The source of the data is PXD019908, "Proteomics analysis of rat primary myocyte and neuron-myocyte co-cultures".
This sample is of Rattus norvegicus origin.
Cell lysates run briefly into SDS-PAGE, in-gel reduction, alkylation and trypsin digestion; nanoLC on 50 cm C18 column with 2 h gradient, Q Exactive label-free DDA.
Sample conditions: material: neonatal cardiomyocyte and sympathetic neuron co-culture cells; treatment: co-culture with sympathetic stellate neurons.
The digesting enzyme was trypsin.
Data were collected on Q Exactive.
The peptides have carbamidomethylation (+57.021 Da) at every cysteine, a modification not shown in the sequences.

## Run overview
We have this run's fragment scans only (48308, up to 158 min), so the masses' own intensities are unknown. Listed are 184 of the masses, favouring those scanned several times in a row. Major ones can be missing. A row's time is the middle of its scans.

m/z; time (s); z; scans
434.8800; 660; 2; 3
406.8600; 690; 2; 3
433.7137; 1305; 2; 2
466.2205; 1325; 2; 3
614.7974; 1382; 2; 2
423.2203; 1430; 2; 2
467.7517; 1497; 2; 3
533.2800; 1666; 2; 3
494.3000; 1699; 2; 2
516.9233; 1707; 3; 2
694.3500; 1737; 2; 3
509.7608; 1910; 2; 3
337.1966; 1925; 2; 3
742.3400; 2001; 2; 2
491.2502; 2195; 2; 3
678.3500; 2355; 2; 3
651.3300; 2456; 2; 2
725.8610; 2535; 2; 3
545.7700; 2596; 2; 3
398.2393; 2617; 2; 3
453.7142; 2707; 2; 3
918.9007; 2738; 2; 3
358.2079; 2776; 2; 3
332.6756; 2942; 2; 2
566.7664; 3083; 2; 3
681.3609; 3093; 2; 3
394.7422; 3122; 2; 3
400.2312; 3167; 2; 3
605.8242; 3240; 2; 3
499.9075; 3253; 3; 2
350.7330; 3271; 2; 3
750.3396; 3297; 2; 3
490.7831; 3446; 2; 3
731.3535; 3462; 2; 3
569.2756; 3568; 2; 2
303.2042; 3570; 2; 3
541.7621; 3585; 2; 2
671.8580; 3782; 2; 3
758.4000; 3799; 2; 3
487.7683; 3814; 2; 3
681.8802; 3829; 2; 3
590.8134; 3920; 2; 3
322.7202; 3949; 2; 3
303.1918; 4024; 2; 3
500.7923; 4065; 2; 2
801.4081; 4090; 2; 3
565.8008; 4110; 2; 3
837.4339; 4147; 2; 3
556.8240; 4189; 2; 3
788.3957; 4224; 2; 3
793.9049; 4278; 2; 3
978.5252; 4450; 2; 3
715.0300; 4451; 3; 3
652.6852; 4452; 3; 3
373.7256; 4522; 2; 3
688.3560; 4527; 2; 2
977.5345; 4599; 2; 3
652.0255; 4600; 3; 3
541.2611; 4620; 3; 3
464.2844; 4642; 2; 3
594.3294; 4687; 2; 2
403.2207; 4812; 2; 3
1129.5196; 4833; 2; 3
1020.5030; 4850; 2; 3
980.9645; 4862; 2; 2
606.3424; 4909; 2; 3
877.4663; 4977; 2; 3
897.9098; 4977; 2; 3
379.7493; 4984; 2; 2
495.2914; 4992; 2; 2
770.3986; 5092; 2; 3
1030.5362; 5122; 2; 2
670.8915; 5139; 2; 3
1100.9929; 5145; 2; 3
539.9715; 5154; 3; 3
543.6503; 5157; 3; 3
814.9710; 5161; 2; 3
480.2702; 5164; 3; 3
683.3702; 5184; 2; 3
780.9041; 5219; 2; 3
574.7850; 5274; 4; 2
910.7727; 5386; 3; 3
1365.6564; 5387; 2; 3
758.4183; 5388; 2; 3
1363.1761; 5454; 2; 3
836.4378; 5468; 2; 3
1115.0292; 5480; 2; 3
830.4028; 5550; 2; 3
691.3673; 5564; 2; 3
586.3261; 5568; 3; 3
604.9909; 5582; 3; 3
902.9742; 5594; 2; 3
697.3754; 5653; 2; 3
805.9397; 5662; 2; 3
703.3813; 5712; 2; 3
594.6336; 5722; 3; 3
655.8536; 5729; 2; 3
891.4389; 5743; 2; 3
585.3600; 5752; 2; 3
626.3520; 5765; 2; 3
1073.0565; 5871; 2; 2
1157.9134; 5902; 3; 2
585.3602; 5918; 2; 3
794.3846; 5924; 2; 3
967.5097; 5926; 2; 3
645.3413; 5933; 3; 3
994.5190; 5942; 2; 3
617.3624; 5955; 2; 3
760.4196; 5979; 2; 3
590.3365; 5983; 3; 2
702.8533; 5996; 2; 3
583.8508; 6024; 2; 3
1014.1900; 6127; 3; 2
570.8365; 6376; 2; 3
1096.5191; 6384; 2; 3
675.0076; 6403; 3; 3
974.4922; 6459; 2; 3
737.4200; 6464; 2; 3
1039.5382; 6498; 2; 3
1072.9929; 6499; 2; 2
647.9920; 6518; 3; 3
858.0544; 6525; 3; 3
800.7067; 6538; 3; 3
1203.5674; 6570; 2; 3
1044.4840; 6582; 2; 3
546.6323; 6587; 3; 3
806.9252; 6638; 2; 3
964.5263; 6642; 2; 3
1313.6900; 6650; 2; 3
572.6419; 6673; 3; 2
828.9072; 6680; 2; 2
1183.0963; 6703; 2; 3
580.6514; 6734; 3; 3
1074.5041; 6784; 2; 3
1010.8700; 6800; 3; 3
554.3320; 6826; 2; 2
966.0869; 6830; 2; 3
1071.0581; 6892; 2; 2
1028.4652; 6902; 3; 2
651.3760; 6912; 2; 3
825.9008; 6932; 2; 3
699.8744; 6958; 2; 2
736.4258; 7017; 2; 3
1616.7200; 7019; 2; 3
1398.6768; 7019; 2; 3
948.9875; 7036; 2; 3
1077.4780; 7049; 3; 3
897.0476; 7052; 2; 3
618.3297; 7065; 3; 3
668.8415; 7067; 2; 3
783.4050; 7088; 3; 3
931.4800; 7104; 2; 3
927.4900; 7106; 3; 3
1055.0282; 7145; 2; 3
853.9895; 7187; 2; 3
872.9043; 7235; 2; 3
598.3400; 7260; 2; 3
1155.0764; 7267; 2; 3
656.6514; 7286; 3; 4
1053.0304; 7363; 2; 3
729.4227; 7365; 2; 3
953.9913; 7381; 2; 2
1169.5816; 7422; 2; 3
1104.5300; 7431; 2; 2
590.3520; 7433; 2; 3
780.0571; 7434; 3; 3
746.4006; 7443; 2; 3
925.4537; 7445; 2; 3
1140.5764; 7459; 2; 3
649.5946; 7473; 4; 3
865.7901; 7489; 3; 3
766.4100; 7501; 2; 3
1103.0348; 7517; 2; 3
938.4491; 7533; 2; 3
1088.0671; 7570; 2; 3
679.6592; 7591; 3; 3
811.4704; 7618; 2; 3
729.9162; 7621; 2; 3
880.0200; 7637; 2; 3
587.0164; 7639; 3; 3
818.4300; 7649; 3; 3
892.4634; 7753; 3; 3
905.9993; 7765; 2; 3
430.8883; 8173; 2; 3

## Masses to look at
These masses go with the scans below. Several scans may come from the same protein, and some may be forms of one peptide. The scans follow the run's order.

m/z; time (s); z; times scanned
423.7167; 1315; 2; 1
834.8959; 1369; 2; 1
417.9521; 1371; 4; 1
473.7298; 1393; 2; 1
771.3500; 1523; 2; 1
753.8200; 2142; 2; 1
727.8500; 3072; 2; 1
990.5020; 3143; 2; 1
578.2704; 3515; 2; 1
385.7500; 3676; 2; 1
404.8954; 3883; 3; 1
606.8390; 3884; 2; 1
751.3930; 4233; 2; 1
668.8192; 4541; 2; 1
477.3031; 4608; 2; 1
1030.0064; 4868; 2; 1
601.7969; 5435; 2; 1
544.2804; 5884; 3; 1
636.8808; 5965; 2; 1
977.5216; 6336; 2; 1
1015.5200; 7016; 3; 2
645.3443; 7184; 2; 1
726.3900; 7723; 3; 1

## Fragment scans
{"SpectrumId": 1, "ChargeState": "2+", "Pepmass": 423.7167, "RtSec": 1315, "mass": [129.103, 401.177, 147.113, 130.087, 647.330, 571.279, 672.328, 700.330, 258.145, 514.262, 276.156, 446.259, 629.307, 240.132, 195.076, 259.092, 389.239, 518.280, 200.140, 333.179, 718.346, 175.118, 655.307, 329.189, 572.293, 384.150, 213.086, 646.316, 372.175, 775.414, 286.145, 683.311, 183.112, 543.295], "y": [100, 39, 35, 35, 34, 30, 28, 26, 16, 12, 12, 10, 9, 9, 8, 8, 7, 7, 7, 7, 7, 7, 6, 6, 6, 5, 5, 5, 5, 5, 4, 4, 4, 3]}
Peak annotations: y1 147.113, y2 276.156, y3 333.179, y4 446.259, b3 401.177, b4 514.262, b5 571.279, b5^2 286.145, b6 700.330, y1-18 129.103, y1-17 130.087, y2-18 258.145, y6-18 672.328, b3-17 384.150, b6-17 683.311
Top candidate: REDLGEK [fairly high]
Source protein: Protein transport protein Sec31A (Sec31a, Q9Z2Q1)

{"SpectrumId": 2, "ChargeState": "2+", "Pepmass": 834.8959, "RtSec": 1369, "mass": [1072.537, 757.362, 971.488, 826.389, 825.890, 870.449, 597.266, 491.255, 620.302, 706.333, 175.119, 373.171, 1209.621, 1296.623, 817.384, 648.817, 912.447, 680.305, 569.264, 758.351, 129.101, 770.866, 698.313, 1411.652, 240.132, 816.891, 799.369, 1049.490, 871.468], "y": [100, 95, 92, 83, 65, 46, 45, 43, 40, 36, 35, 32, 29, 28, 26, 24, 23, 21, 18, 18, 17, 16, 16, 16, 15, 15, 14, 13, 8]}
Peak annotations: y1 175.119, y4 491.255, y5 620.302, y6 757.362, y7 870.449, y8 971.488, y9 1072.537, y10 1209.621, y11 1296.623, y11^2 648.817, y12 1411.652, y12^2 706.333, y13^2 770.866, b3 373.171, b5 597.266, b6 698.313, b7 799.369, b8 912.447, b9 1049.490, b2-18 240.132, b6-18 680.305, prec-18^2 825.890, prec-17^2 826.389
Top candidate: KEDSHTTLHETTNR [high]
Source protein: Phospholipid phosphatase 1 (Plpp1, O08564)

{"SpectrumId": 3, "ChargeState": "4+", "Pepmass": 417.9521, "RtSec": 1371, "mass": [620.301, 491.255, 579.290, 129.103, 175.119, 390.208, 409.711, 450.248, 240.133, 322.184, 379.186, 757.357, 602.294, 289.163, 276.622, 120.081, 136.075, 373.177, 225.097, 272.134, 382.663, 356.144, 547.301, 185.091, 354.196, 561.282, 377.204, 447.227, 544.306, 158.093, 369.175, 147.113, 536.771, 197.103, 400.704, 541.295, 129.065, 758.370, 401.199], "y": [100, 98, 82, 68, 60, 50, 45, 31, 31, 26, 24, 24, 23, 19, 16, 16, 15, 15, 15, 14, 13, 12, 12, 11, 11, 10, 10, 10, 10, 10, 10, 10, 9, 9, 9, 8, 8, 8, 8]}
The same neutral mass as scan 2, in a different charge state and at about the same time. The peaks in common include that scan's b3, y1, y4, y5 and y6.
Peak annotations: y1 175.119, y2 289.163, y3 390.208, y4 491.255, y5 620.301, y6 757.357, y6^2 379.186, y9^2 536.771, b3 373.177, y1-17 158.093, y2-17 272.134, y5-18 602.294, b2-18 240.133, b3-17 356.144, int. SH-28 197.103, int. SH 225.097
Top candidate: KEDSHTTLHETTNR [high]
Source protein: Phospholipid phosphatase 1 (Plpp1, O08564)

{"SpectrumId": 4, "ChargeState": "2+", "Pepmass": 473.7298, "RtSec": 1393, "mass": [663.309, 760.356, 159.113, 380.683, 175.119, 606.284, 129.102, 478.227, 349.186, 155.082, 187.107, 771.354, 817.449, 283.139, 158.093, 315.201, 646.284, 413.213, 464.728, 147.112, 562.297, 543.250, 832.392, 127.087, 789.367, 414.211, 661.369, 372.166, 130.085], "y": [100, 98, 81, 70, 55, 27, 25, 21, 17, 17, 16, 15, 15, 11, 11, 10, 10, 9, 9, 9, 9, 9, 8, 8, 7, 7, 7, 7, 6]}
Peak annotations: y1 175.119, y3 349.186, y4 478.227, y5 606.284, y6 663.309, y7 760.356, y7^2 380.683, b2 187.107, y1-17 158.093, y6-17 646.284, y7-17^2 372.166, a2 159.113, prec-18^2 464.728, int. PG-28 127.087, int. PG 155.082, int. PGQ 283.139
Top candidate: SVPGQESSR [fairly high]
Source protein: Protein transport protein Sec31A (Sec31a, Q9Z2Q1)

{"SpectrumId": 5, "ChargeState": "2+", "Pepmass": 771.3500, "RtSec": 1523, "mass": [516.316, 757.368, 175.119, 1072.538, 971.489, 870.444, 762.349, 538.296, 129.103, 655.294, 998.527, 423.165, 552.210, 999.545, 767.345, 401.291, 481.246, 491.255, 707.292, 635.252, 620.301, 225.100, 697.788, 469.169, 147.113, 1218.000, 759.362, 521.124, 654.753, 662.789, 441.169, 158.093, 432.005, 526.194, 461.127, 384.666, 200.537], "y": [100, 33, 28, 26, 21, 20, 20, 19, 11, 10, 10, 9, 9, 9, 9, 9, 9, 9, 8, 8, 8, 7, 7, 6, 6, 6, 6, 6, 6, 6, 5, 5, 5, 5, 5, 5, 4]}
Peak annotations: y1 175.119, y4 491.255, y5 620.301, y6 757.368, y7 870.444, y8 971.489, y9 1072.538, b4 469.169, y1-17 158.093, b5-18 552.210, prec-17^2 762.349
Top candidate: EDSHTTLHETTNR as its M+1 isotope [high]
Source protein: Phospholipid phosphatase 1 (Plpp1, O08564)

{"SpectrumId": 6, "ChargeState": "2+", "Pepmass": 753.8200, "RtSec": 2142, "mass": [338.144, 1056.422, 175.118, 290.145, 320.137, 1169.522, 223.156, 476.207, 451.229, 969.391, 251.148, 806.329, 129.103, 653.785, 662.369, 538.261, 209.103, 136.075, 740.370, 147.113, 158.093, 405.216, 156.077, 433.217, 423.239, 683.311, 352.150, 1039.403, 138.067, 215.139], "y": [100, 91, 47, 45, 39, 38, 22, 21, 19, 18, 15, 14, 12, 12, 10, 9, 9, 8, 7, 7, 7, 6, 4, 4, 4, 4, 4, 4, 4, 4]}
Peak annotations: y1 175.118, y2 290.145, y4 476.207, y7 806.329, y8 969.391, y9 1056.422, y11^2 653.785, b3 338.144, b4 451.229, b5 538.261, y1-17 158.093, y9-17 1039.403, b3-18 320.137, b4-18 433.217, b6-18 683.311, int. AH 209.103, int. HI-28 223.156, int. HI 251.148, immonium Y 136.075
Top candidate: EAHISYSQDADDR [fairly high]
Source protein: Alkyldihydroxyacetonephosphate synthase, peroxisomal (Agps, Q9EQR2)

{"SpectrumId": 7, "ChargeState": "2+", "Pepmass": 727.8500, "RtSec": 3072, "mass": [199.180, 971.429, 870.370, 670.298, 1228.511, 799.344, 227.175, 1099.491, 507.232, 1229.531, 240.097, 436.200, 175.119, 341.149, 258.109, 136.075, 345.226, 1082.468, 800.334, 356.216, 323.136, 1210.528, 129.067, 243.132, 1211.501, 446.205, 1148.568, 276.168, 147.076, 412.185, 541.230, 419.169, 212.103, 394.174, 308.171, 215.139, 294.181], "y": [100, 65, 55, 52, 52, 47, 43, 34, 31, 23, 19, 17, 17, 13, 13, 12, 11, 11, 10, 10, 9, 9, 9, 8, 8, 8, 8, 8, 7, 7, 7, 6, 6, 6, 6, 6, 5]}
Peak annotations: y1 175.119, y2 276.168, y3 436.200, y4 507.232, y5 670.298, y6 799.344, y7 870.370, y8 971.429, y9 1099.491, y10 1228.511, b2 227.175, b3 356.216, y3-17 419.169, y9-17 1082.468, y9-18^2 541.230, y10-18 1210.528, y10-17 1211.501, a2 199.180, int. IE-28 215.139, int. EQ-18 240.097, int. IE 243.132, int. EQ 258.109, immonium Y 136.075
Top candidate: LIEQTAEYACTR [high]
Source protein: Complex I assembly factor ACAD9, mitochondrial (Acad9, B1WC61)

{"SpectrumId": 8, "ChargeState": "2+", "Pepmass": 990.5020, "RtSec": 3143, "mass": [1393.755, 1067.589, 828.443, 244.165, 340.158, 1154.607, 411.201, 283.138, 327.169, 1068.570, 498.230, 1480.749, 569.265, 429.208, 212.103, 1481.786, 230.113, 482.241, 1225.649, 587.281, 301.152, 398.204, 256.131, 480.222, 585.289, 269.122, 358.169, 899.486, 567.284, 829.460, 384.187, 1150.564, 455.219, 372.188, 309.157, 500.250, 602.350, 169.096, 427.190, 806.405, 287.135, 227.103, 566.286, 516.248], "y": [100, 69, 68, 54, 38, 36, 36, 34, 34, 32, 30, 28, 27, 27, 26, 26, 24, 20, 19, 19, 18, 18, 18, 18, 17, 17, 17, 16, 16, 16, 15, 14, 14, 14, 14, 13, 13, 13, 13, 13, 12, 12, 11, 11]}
Peak annotations: y2 244.165, y6 602.350, y8 828.443, y9 899.486, y11 1067.589, y12 1154.607, y13 1225.649, y15 1393.755, y16 1480.749, b3 230.113, b4 301.152, b5 372.188, b6 429.208, b7 500.250, b8 587.281, b3-18 212.103, b4-18 283.138, b6-18 411.201, b7-18 482.241, b8-18 569.265, int. PA 169.096, int. PE 227.103, int. ASP 256.131, int. SAAG 287.135, int. ASPA 327.169, int. PESGTI 585.289
Top candidate: AASAAGASPAASPAAPESGTIPK [high]
Source protein: Alkyldihydroxyacetonephosphate synthase, peroxisomal (Agps, Q9EQR2)

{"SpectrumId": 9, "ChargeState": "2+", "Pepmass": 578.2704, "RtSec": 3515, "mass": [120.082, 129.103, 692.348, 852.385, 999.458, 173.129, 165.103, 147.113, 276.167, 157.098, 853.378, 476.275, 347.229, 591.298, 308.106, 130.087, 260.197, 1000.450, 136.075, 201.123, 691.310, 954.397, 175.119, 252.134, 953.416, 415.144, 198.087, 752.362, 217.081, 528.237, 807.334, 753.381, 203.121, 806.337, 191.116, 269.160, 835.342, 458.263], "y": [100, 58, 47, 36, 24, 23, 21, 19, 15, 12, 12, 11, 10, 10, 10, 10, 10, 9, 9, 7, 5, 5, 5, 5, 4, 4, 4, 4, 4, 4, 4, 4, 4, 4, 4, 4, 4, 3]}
Peak annotations: y1 147.113, y2 260.197, y3 347.229, y4 476.275, y5 591.298, y6 692.348, y7 852.385, y8 999.458, b2 157.098, y1-17 130.087, y4-18 458.263, y7-17 835.342, a2 129.103, a3 276.167, int. SI-28 173.129, int. SI 201.123, int. TD 217.081, int. FC 308.106, immonium F 120.082
Top candidate: GVFCTDESIK [high]
Source protein: Phospholipid phosphatase 1 (Plpp1, O08564)

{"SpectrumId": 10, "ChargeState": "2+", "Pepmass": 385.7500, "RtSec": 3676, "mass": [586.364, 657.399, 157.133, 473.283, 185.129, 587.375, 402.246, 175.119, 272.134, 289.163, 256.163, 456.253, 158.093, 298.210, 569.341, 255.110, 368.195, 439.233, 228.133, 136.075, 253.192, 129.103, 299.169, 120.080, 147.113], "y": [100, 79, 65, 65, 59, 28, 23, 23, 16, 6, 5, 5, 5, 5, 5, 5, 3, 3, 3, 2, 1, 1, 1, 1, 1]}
Peak annotations: y1 175.119, y2 289.163, y3 402.246, y4 473.283, y5 586.364, y6 657.399, b2 185.129, b3 298.210, y1-17 158.093, y2-17 272.134, y4-17 456.253, y5-17 569.341, a2 157.133, int. LN 228.133, int. ALA 256.163, int. ALN 299.169
Top candidate: IALALNR [fairly high]
Source protein: Protein transport protein Sec31A (Sec31a, Q9Z2Q1)

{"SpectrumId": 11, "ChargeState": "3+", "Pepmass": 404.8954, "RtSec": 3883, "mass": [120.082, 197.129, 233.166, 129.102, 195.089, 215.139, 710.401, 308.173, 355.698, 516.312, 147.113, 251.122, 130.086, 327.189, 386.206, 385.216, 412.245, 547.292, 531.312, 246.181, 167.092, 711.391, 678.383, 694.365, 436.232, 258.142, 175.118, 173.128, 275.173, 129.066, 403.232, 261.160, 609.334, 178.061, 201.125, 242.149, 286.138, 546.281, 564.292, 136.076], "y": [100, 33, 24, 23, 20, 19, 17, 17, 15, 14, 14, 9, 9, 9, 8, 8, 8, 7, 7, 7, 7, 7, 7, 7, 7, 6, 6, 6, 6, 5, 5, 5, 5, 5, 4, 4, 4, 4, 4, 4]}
Peak annotations: y1 147.113, y2 275.173, y3 403.232, y4 516.312, y5^2 327.189, y6 710.401, y6^2 355.698, y7^2 412.245, y1-18 129.102, y1-17 130.086, y2-17 258.142, y3-17 386.206, a2 215.139, int. GH-28 167.092, int. GH 195.089, int. LF-28 233.166, int. IQ 242.149, int. LF 261.160, int. LGH 308.173, int. GHIQ 436.232, immonium F 120.082
Top candidate: ELFLGHIQQK [high]
Source protein: Complex I assembly factor ACAD9, mitochondrial (Acad9, B1WC61)

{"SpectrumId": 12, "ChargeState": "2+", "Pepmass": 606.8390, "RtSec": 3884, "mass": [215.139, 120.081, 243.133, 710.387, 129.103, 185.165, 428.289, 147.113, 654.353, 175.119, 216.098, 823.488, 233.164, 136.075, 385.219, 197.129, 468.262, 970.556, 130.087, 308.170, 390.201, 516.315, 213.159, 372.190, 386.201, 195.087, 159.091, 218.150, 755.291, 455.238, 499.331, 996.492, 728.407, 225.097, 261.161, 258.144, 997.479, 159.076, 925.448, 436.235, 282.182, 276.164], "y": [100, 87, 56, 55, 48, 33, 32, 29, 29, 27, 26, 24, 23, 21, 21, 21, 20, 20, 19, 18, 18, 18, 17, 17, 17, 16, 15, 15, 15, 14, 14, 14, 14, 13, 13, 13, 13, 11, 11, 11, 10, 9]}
Same neutral mass as scan 11, at another charge and at about the same time. The peaks in common include that scan's y1, y4 and y6.
Peak annotations: y1 147.113, y4 516.315, y6 710.387, y7 823.488, y8 970.556, b2 243.133, b3 390.201, y1-18 129.103, y1-17 130.087, y2-17 258.144, y3-18 385.219, y3-17 386.201, b3-18 372.190, a2 215.139, int. GH 195.087, int. LF-28 233.164, int. LF 261.161, int. LGH 308.170, int. FLGH 455.238, immonium F 120.081
Top candidate: ELFLGHIQQK [high]
Source protein: Complex I assembly factor ACAD9, mitochondrial (Acad9, B1WC61)

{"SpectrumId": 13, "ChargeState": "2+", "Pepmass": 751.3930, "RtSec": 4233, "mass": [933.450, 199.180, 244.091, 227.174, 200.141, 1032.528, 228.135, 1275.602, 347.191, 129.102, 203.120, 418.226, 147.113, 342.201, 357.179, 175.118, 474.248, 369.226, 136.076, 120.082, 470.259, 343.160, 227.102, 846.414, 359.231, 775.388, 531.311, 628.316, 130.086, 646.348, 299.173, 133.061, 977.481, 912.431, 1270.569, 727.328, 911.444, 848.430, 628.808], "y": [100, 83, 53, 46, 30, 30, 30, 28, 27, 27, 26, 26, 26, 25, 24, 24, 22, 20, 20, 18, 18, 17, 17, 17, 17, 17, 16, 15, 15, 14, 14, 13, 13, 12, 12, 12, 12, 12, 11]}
Peak annotations: y1 147.113, y3 347.191, y4 418.226, y5 531.311, y6 646.348, y7 775.388, y8 846.414, y9 933.450, y10 1032.528, y12 1275.602, b2 227.174, b3 342.201, b4 470.259, y1-18 129.102, y1-17 130.086, a2 199.180, int. QV-28 200.141, int. QV 228.135, int. DQ 244.091, int. DQV 343.160
Top candidate: LLDQVSAEDLAAEK [high]
Source protein: Biliverdin reductase A (Blvra, P46844)

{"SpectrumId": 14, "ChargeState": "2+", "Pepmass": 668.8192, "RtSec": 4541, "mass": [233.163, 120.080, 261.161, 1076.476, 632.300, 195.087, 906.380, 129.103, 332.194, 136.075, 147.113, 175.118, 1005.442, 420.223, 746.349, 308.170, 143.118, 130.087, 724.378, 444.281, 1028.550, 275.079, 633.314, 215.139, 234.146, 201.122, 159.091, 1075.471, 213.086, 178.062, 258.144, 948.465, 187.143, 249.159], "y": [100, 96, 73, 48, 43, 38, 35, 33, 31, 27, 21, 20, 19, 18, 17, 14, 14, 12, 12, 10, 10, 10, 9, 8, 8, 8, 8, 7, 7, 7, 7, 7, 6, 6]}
Peak annotations: y1 147.113, y2 234.146, y3 420.223, y5 632.300, y6 746.349, y7 906.380, y8 1005.442, y9 1076.476, b2 261.161, b3 332.194, y1-18 129.103, y1-17 130.087, a2 233.163, int. PD 213.086, int. CN 275.079, immonium F 120.080, immonium W 159.091
Top candidate: FLAVCNPDWSK [high]
Source protein: Phospholipid phosphatase 1 (Plpp1, O08564)

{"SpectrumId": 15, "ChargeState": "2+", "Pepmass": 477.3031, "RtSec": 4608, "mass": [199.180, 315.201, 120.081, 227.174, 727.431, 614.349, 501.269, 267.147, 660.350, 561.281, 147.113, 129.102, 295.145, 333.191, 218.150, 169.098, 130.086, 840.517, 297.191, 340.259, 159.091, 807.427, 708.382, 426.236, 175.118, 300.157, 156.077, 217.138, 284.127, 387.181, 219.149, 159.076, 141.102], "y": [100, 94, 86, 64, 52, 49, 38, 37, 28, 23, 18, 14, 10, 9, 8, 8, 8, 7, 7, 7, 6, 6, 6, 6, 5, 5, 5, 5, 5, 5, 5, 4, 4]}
Peak annotations: y1 147.113, y2 218.150, y3 315.201, y5 501.269, y6 614.349, y7 727.431, y8 840.517, b2 227.174, b3 340.259, y1-18 129.102, y1-17 130.086, y3-18 297.191, y4-18 426.236, a2 199.180, int. PA-28 141.102, int. PA 169.098, int. LGE 300.157
Top candidate: LLILGEPAK [high]
Source protein: Death domain-containing membrane protein NRADD (Nradd, Q8K5A9)

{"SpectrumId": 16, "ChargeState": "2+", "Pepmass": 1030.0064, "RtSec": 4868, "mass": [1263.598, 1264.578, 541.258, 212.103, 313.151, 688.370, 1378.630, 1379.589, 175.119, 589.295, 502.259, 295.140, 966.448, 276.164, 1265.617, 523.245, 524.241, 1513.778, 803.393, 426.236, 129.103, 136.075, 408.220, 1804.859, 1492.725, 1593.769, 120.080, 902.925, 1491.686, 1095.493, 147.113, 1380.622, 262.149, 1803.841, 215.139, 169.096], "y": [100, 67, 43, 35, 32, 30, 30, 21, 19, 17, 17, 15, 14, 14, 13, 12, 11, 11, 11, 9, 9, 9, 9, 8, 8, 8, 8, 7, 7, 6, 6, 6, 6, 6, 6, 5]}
Peak annotations: y1 175.119, y2 276.164, y4 502.259, y5 589.295, y6 688.370, y7 803.393, y8 966.448, y9 1095.493, y11 1263.598, y12 1378.630, y13 1491.686, y16 1803.841, int. PA 169.096, int. PN 212.103, int. TL 215.139, int. PNT-18 295.140, int. PNT 313.151, int. LPNT 426.236, int. PNTLD 541.258, immonium Y 136.075, y16 M+1 1804.859
Top candidate: AALPNTLDPAEYDVSPETR [high]
Source protein: NADH dehydrogenase [ubiquinone] 1 beta subcomplex subunit 4 (Ndufb4, A0A8I5ZPY8)

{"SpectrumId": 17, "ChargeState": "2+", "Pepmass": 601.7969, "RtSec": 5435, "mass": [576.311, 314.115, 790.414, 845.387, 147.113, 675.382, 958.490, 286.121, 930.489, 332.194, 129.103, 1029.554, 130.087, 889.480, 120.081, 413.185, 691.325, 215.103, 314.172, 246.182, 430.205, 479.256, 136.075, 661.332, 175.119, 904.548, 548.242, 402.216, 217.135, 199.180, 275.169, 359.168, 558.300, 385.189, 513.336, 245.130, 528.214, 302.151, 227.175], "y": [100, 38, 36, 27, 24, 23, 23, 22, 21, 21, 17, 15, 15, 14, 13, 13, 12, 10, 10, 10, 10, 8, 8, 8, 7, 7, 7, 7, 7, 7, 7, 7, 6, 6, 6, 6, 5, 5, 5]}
Peak annotations: none
Top candidate: none found

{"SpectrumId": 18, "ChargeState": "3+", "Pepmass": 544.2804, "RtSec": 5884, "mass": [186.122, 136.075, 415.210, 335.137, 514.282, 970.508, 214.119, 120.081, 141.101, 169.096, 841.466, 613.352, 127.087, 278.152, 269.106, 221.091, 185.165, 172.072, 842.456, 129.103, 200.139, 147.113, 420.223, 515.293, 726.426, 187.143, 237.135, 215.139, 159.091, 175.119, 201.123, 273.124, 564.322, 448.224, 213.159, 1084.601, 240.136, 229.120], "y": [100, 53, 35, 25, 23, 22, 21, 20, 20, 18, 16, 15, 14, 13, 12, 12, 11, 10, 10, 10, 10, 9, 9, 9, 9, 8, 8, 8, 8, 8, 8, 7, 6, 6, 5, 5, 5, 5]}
Peak annotations: y1 147.113, y2 278.152, y3 415.210, y4 514.282, y5 613.352, y6 726.426, y7 841.466, y8 970.508, b2 214.119, y1-18 129.103, a2 186.122, int. GN 172.072, int. LV-28 185.165, int. DL-28 201.123, int. LV 213.159, int. YG 221.091, int. DL 229.120, int. VH 237.135, int. HM 269.106, int. YGN 335.137, int. YGNI 448.224, immonium Y 136.075
Top candidate: NVYGNIEDLVVHMK [high]
Source protein: Alkyldihydroxyacetonephosphate synthase, peroxisomal (Agps, Q9EQR2)

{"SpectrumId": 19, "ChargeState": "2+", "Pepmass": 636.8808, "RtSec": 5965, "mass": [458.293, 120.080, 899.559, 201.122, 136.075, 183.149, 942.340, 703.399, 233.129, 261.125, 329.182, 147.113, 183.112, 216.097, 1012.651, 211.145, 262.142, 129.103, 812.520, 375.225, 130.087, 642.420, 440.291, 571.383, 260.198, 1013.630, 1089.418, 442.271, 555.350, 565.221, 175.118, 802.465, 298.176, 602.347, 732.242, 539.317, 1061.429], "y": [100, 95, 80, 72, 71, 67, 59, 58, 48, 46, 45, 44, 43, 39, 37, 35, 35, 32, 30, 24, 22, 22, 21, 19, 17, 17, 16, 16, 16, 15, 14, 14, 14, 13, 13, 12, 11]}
Peak annotations: y1 147.113, y2 260.198, y4 458.293, y5 571.383, y6 642.420, y8 812.520, y9 899.559, y10 1012.651, y11^2 555.350, b2 261.125, y1-18 129.103, y1-17 130.087, y4-18 440.291, a2 233.129, int. LS-18 183.112, int. PL-28 183.149, int. LS 201.122, int. PL 211.145, int. PLS 298.176, int. SGLA 329.182, int. PLSGLA 539.317, immonium Y 136.075
Top candidate: YPLSGLALPTLK [high]
Source protein: Alkyldihydroxyacetonephosphate synthase, peroxisomal (Agps, Q9EQR2)

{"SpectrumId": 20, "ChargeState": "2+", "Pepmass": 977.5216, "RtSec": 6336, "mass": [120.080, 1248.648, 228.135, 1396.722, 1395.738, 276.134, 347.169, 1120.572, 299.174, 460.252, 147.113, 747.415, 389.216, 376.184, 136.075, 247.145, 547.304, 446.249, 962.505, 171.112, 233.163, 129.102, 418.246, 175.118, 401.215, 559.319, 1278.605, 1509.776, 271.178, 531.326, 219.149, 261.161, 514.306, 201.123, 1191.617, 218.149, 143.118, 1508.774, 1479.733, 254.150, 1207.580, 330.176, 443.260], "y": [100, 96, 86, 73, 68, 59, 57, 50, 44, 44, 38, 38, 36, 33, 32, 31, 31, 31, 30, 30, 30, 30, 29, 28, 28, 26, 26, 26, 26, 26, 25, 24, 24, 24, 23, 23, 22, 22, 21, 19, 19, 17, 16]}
Peak annotations: y1 147.113, y2 218.149, y5 547.304, y7 747.415, y9 962.505, y11 1120.572, y12 1191.617, y13 1248.648, y14 1395.738, b2 171.112, b3 228.135, b4 299.174, b6 559.319, b16 1508.774, y1-18 129.102, y2-17 201.123, a2 143.118, a4 271.178, a6 531.326, int. FL-28 233.163, int. FL 261.161, int. GAF 276.134, int. GAFL 389.216, immonium F 120.080, b16 M+1 1509.776
Top candidate: AVGAFLFGASASQSLTDIAK [fairly high]
Source protein: Phospholipid phosphatase 1 (Plpp1, O08564)

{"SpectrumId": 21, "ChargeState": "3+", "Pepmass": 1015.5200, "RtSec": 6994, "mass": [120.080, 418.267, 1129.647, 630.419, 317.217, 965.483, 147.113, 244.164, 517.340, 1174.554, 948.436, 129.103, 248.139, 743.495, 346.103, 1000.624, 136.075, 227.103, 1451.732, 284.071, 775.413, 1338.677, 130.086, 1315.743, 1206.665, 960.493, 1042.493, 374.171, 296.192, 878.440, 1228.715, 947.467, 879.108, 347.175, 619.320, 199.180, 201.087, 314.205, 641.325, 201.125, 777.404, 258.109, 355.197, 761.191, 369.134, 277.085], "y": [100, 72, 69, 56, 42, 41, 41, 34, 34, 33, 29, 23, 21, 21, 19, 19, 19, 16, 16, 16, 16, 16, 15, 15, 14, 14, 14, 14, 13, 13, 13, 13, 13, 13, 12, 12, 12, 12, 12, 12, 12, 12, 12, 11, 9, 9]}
Peak annotations: none
Top candidate: none found

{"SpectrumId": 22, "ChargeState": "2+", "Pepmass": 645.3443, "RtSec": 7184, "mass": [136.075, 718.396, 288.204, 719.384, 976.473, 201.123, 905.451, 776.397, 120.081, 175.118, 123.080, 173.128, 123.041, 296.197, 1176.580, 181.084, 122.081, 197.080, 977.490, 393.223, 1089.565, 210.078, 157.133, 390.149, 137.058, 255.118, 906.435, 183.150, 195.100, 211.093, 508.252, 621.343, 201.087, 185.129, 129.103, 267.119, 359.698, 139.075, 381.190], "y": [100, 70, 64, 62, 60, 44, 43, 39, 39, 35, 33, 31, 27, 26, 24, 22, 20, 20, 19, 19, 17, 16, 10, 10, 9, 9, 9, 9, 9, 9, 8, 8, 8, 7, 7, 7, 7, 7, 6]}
Peak annotations: y1 175.118, y2 288.204, y6 776.397, y7 905.451, y8 976.473, y9 1089.565, y10 1176.580, b2 201.123, b3-18 296.197, a2 173.128
Top candidate: ISLAEMLEDLR [high]
Source protein: 60S ribosomal export protein NMD3 (Nmd3, F6PUQ7)

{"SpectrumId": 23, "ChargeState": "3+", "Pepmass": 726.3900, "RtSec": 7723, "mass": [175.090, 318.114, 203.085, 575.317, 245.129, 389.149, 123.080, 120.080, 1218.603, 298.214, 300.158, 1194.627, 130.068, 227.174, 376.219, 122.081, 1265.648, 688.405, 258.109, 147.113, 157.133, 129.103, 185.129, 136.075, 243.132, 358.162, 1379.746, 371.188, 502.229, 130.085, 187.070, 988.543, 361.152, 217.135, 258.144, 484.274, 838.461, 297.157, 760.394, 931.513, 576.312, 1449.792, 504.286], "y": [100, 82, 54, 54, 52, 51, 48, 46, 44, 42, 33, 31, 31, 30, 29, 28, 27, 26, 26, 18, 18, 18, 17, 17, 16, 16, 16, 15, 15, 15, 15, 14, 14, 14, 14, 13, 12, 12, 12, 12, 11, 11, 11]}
Peak annotations: y1 147.113, y3 376.219, y4 504.286, y5 575.317, y6 688.405, y11 1194.627, y12 1265.648, y14 1449.792, y16^2 838.461, b2 203.085, b3 318.114, b4 389.149, b5 502.229, y1-18 129.103, y1-17 130.085, y2-17 258.144, a2 175.090, a4 361.152, int. AI-28 157.133, int. AI 185.129, int. AD 187.070, int. II 227.174, int. ADA 258.109, int. AII 298.214, int. DAI 300.158
Top candidate: MADAIILAIAGGQELLAQTQK plus a sodium ion in place of a proton (+21.982 Da), site not determined [fairly high]
Source protein: Protein transport protein Sec31A (Sec31a, Q9Z2Q1)

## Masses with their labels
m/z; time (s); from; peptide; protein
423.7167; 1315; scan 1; REDLGEK; Sec31a
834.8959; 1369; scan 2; KEDSHTTLHETTNR; Plpp1
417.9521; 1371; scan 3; KEDSHTTLHETTNR; Plpp1
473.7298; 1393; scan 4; SVPGQESSR; Sec31a
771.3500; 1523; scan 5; EDSHTTLHETTNR as its M+1 isotope; Plpp1
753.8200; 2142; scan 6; EAHISYSQDADDR; Agps
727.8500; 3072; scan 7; LIEQTAEYACTR; Acad9
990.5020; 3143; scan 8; AASAAGASPAASPAAPESGTIPK; Agps
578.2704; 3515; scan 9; GVFCTDESIK; Plpp1
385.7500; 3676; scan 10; IALALNR; Sec31a
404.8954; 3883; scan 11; ELFLGHIQQK; Acad9
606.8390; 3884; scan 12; ELFLGHIQQK; Acad9
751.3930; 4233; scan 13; LLDQVSAEDLAAEK; Blvra
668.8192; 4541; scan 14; FLAVCNPDWSK; Plpp1
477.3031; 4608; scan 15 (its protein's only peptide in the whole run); LLILGEPAK; Nradd (rests on one peptide)
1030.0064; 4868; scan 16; AALPNTLDPAEYDVSPETR; Ndufb4
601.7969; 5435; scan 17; unknown; -
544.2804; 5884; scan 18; NVYGNIEDLVVHMK; Agps
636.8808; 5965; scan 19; YPLSGLALPTLK; Agps
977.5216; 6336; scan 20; AVGAFLFGASASQSLTDIAK; Plpp1
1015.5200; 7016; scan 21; unknown; -
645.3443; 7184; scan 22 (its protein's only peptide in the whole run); ISLAEMLEDLR; Nmd3 (rests on one peptide)
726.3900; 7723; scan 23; MADAIILAIAGGQELLAQTQK + a sodium ion in place of a proton (+21.982 Da) (site open); Sec31a

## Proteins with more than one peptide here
- Scans 1, 4, 10 and 23: 4 peptides of Protein transport protein Sec31A (Sec31a, Q9Z2Q1). These scans cover residues 496-509, 595-615 and 793-801 of its 1249 residues.
- Scans 2, 3, 5, 9, 14 and 20: 5 peptides of Phospholipid phosphatase 1 (Plpp1, O08564). These scans cover residues 37-46, 101-120, 130-140 and 260-273 of its 282 residues.
- Scans 6, 8, 18 and 19: 4 peptides of Alkyldihydroxyacetonephosphate synthase, peroxisomal (Agps, Q9EQR2). These scans cover residues 49-71, 104-115, 156-168 and 310-323 of its 644 residues.
- Scans 7, 11 and 12: 2 peptides of Complex I assembly factor ACAD9, mitochondrial (Acad9, B1WC61). These scans cover residues 46-55 and 322-333 of its 625 residues.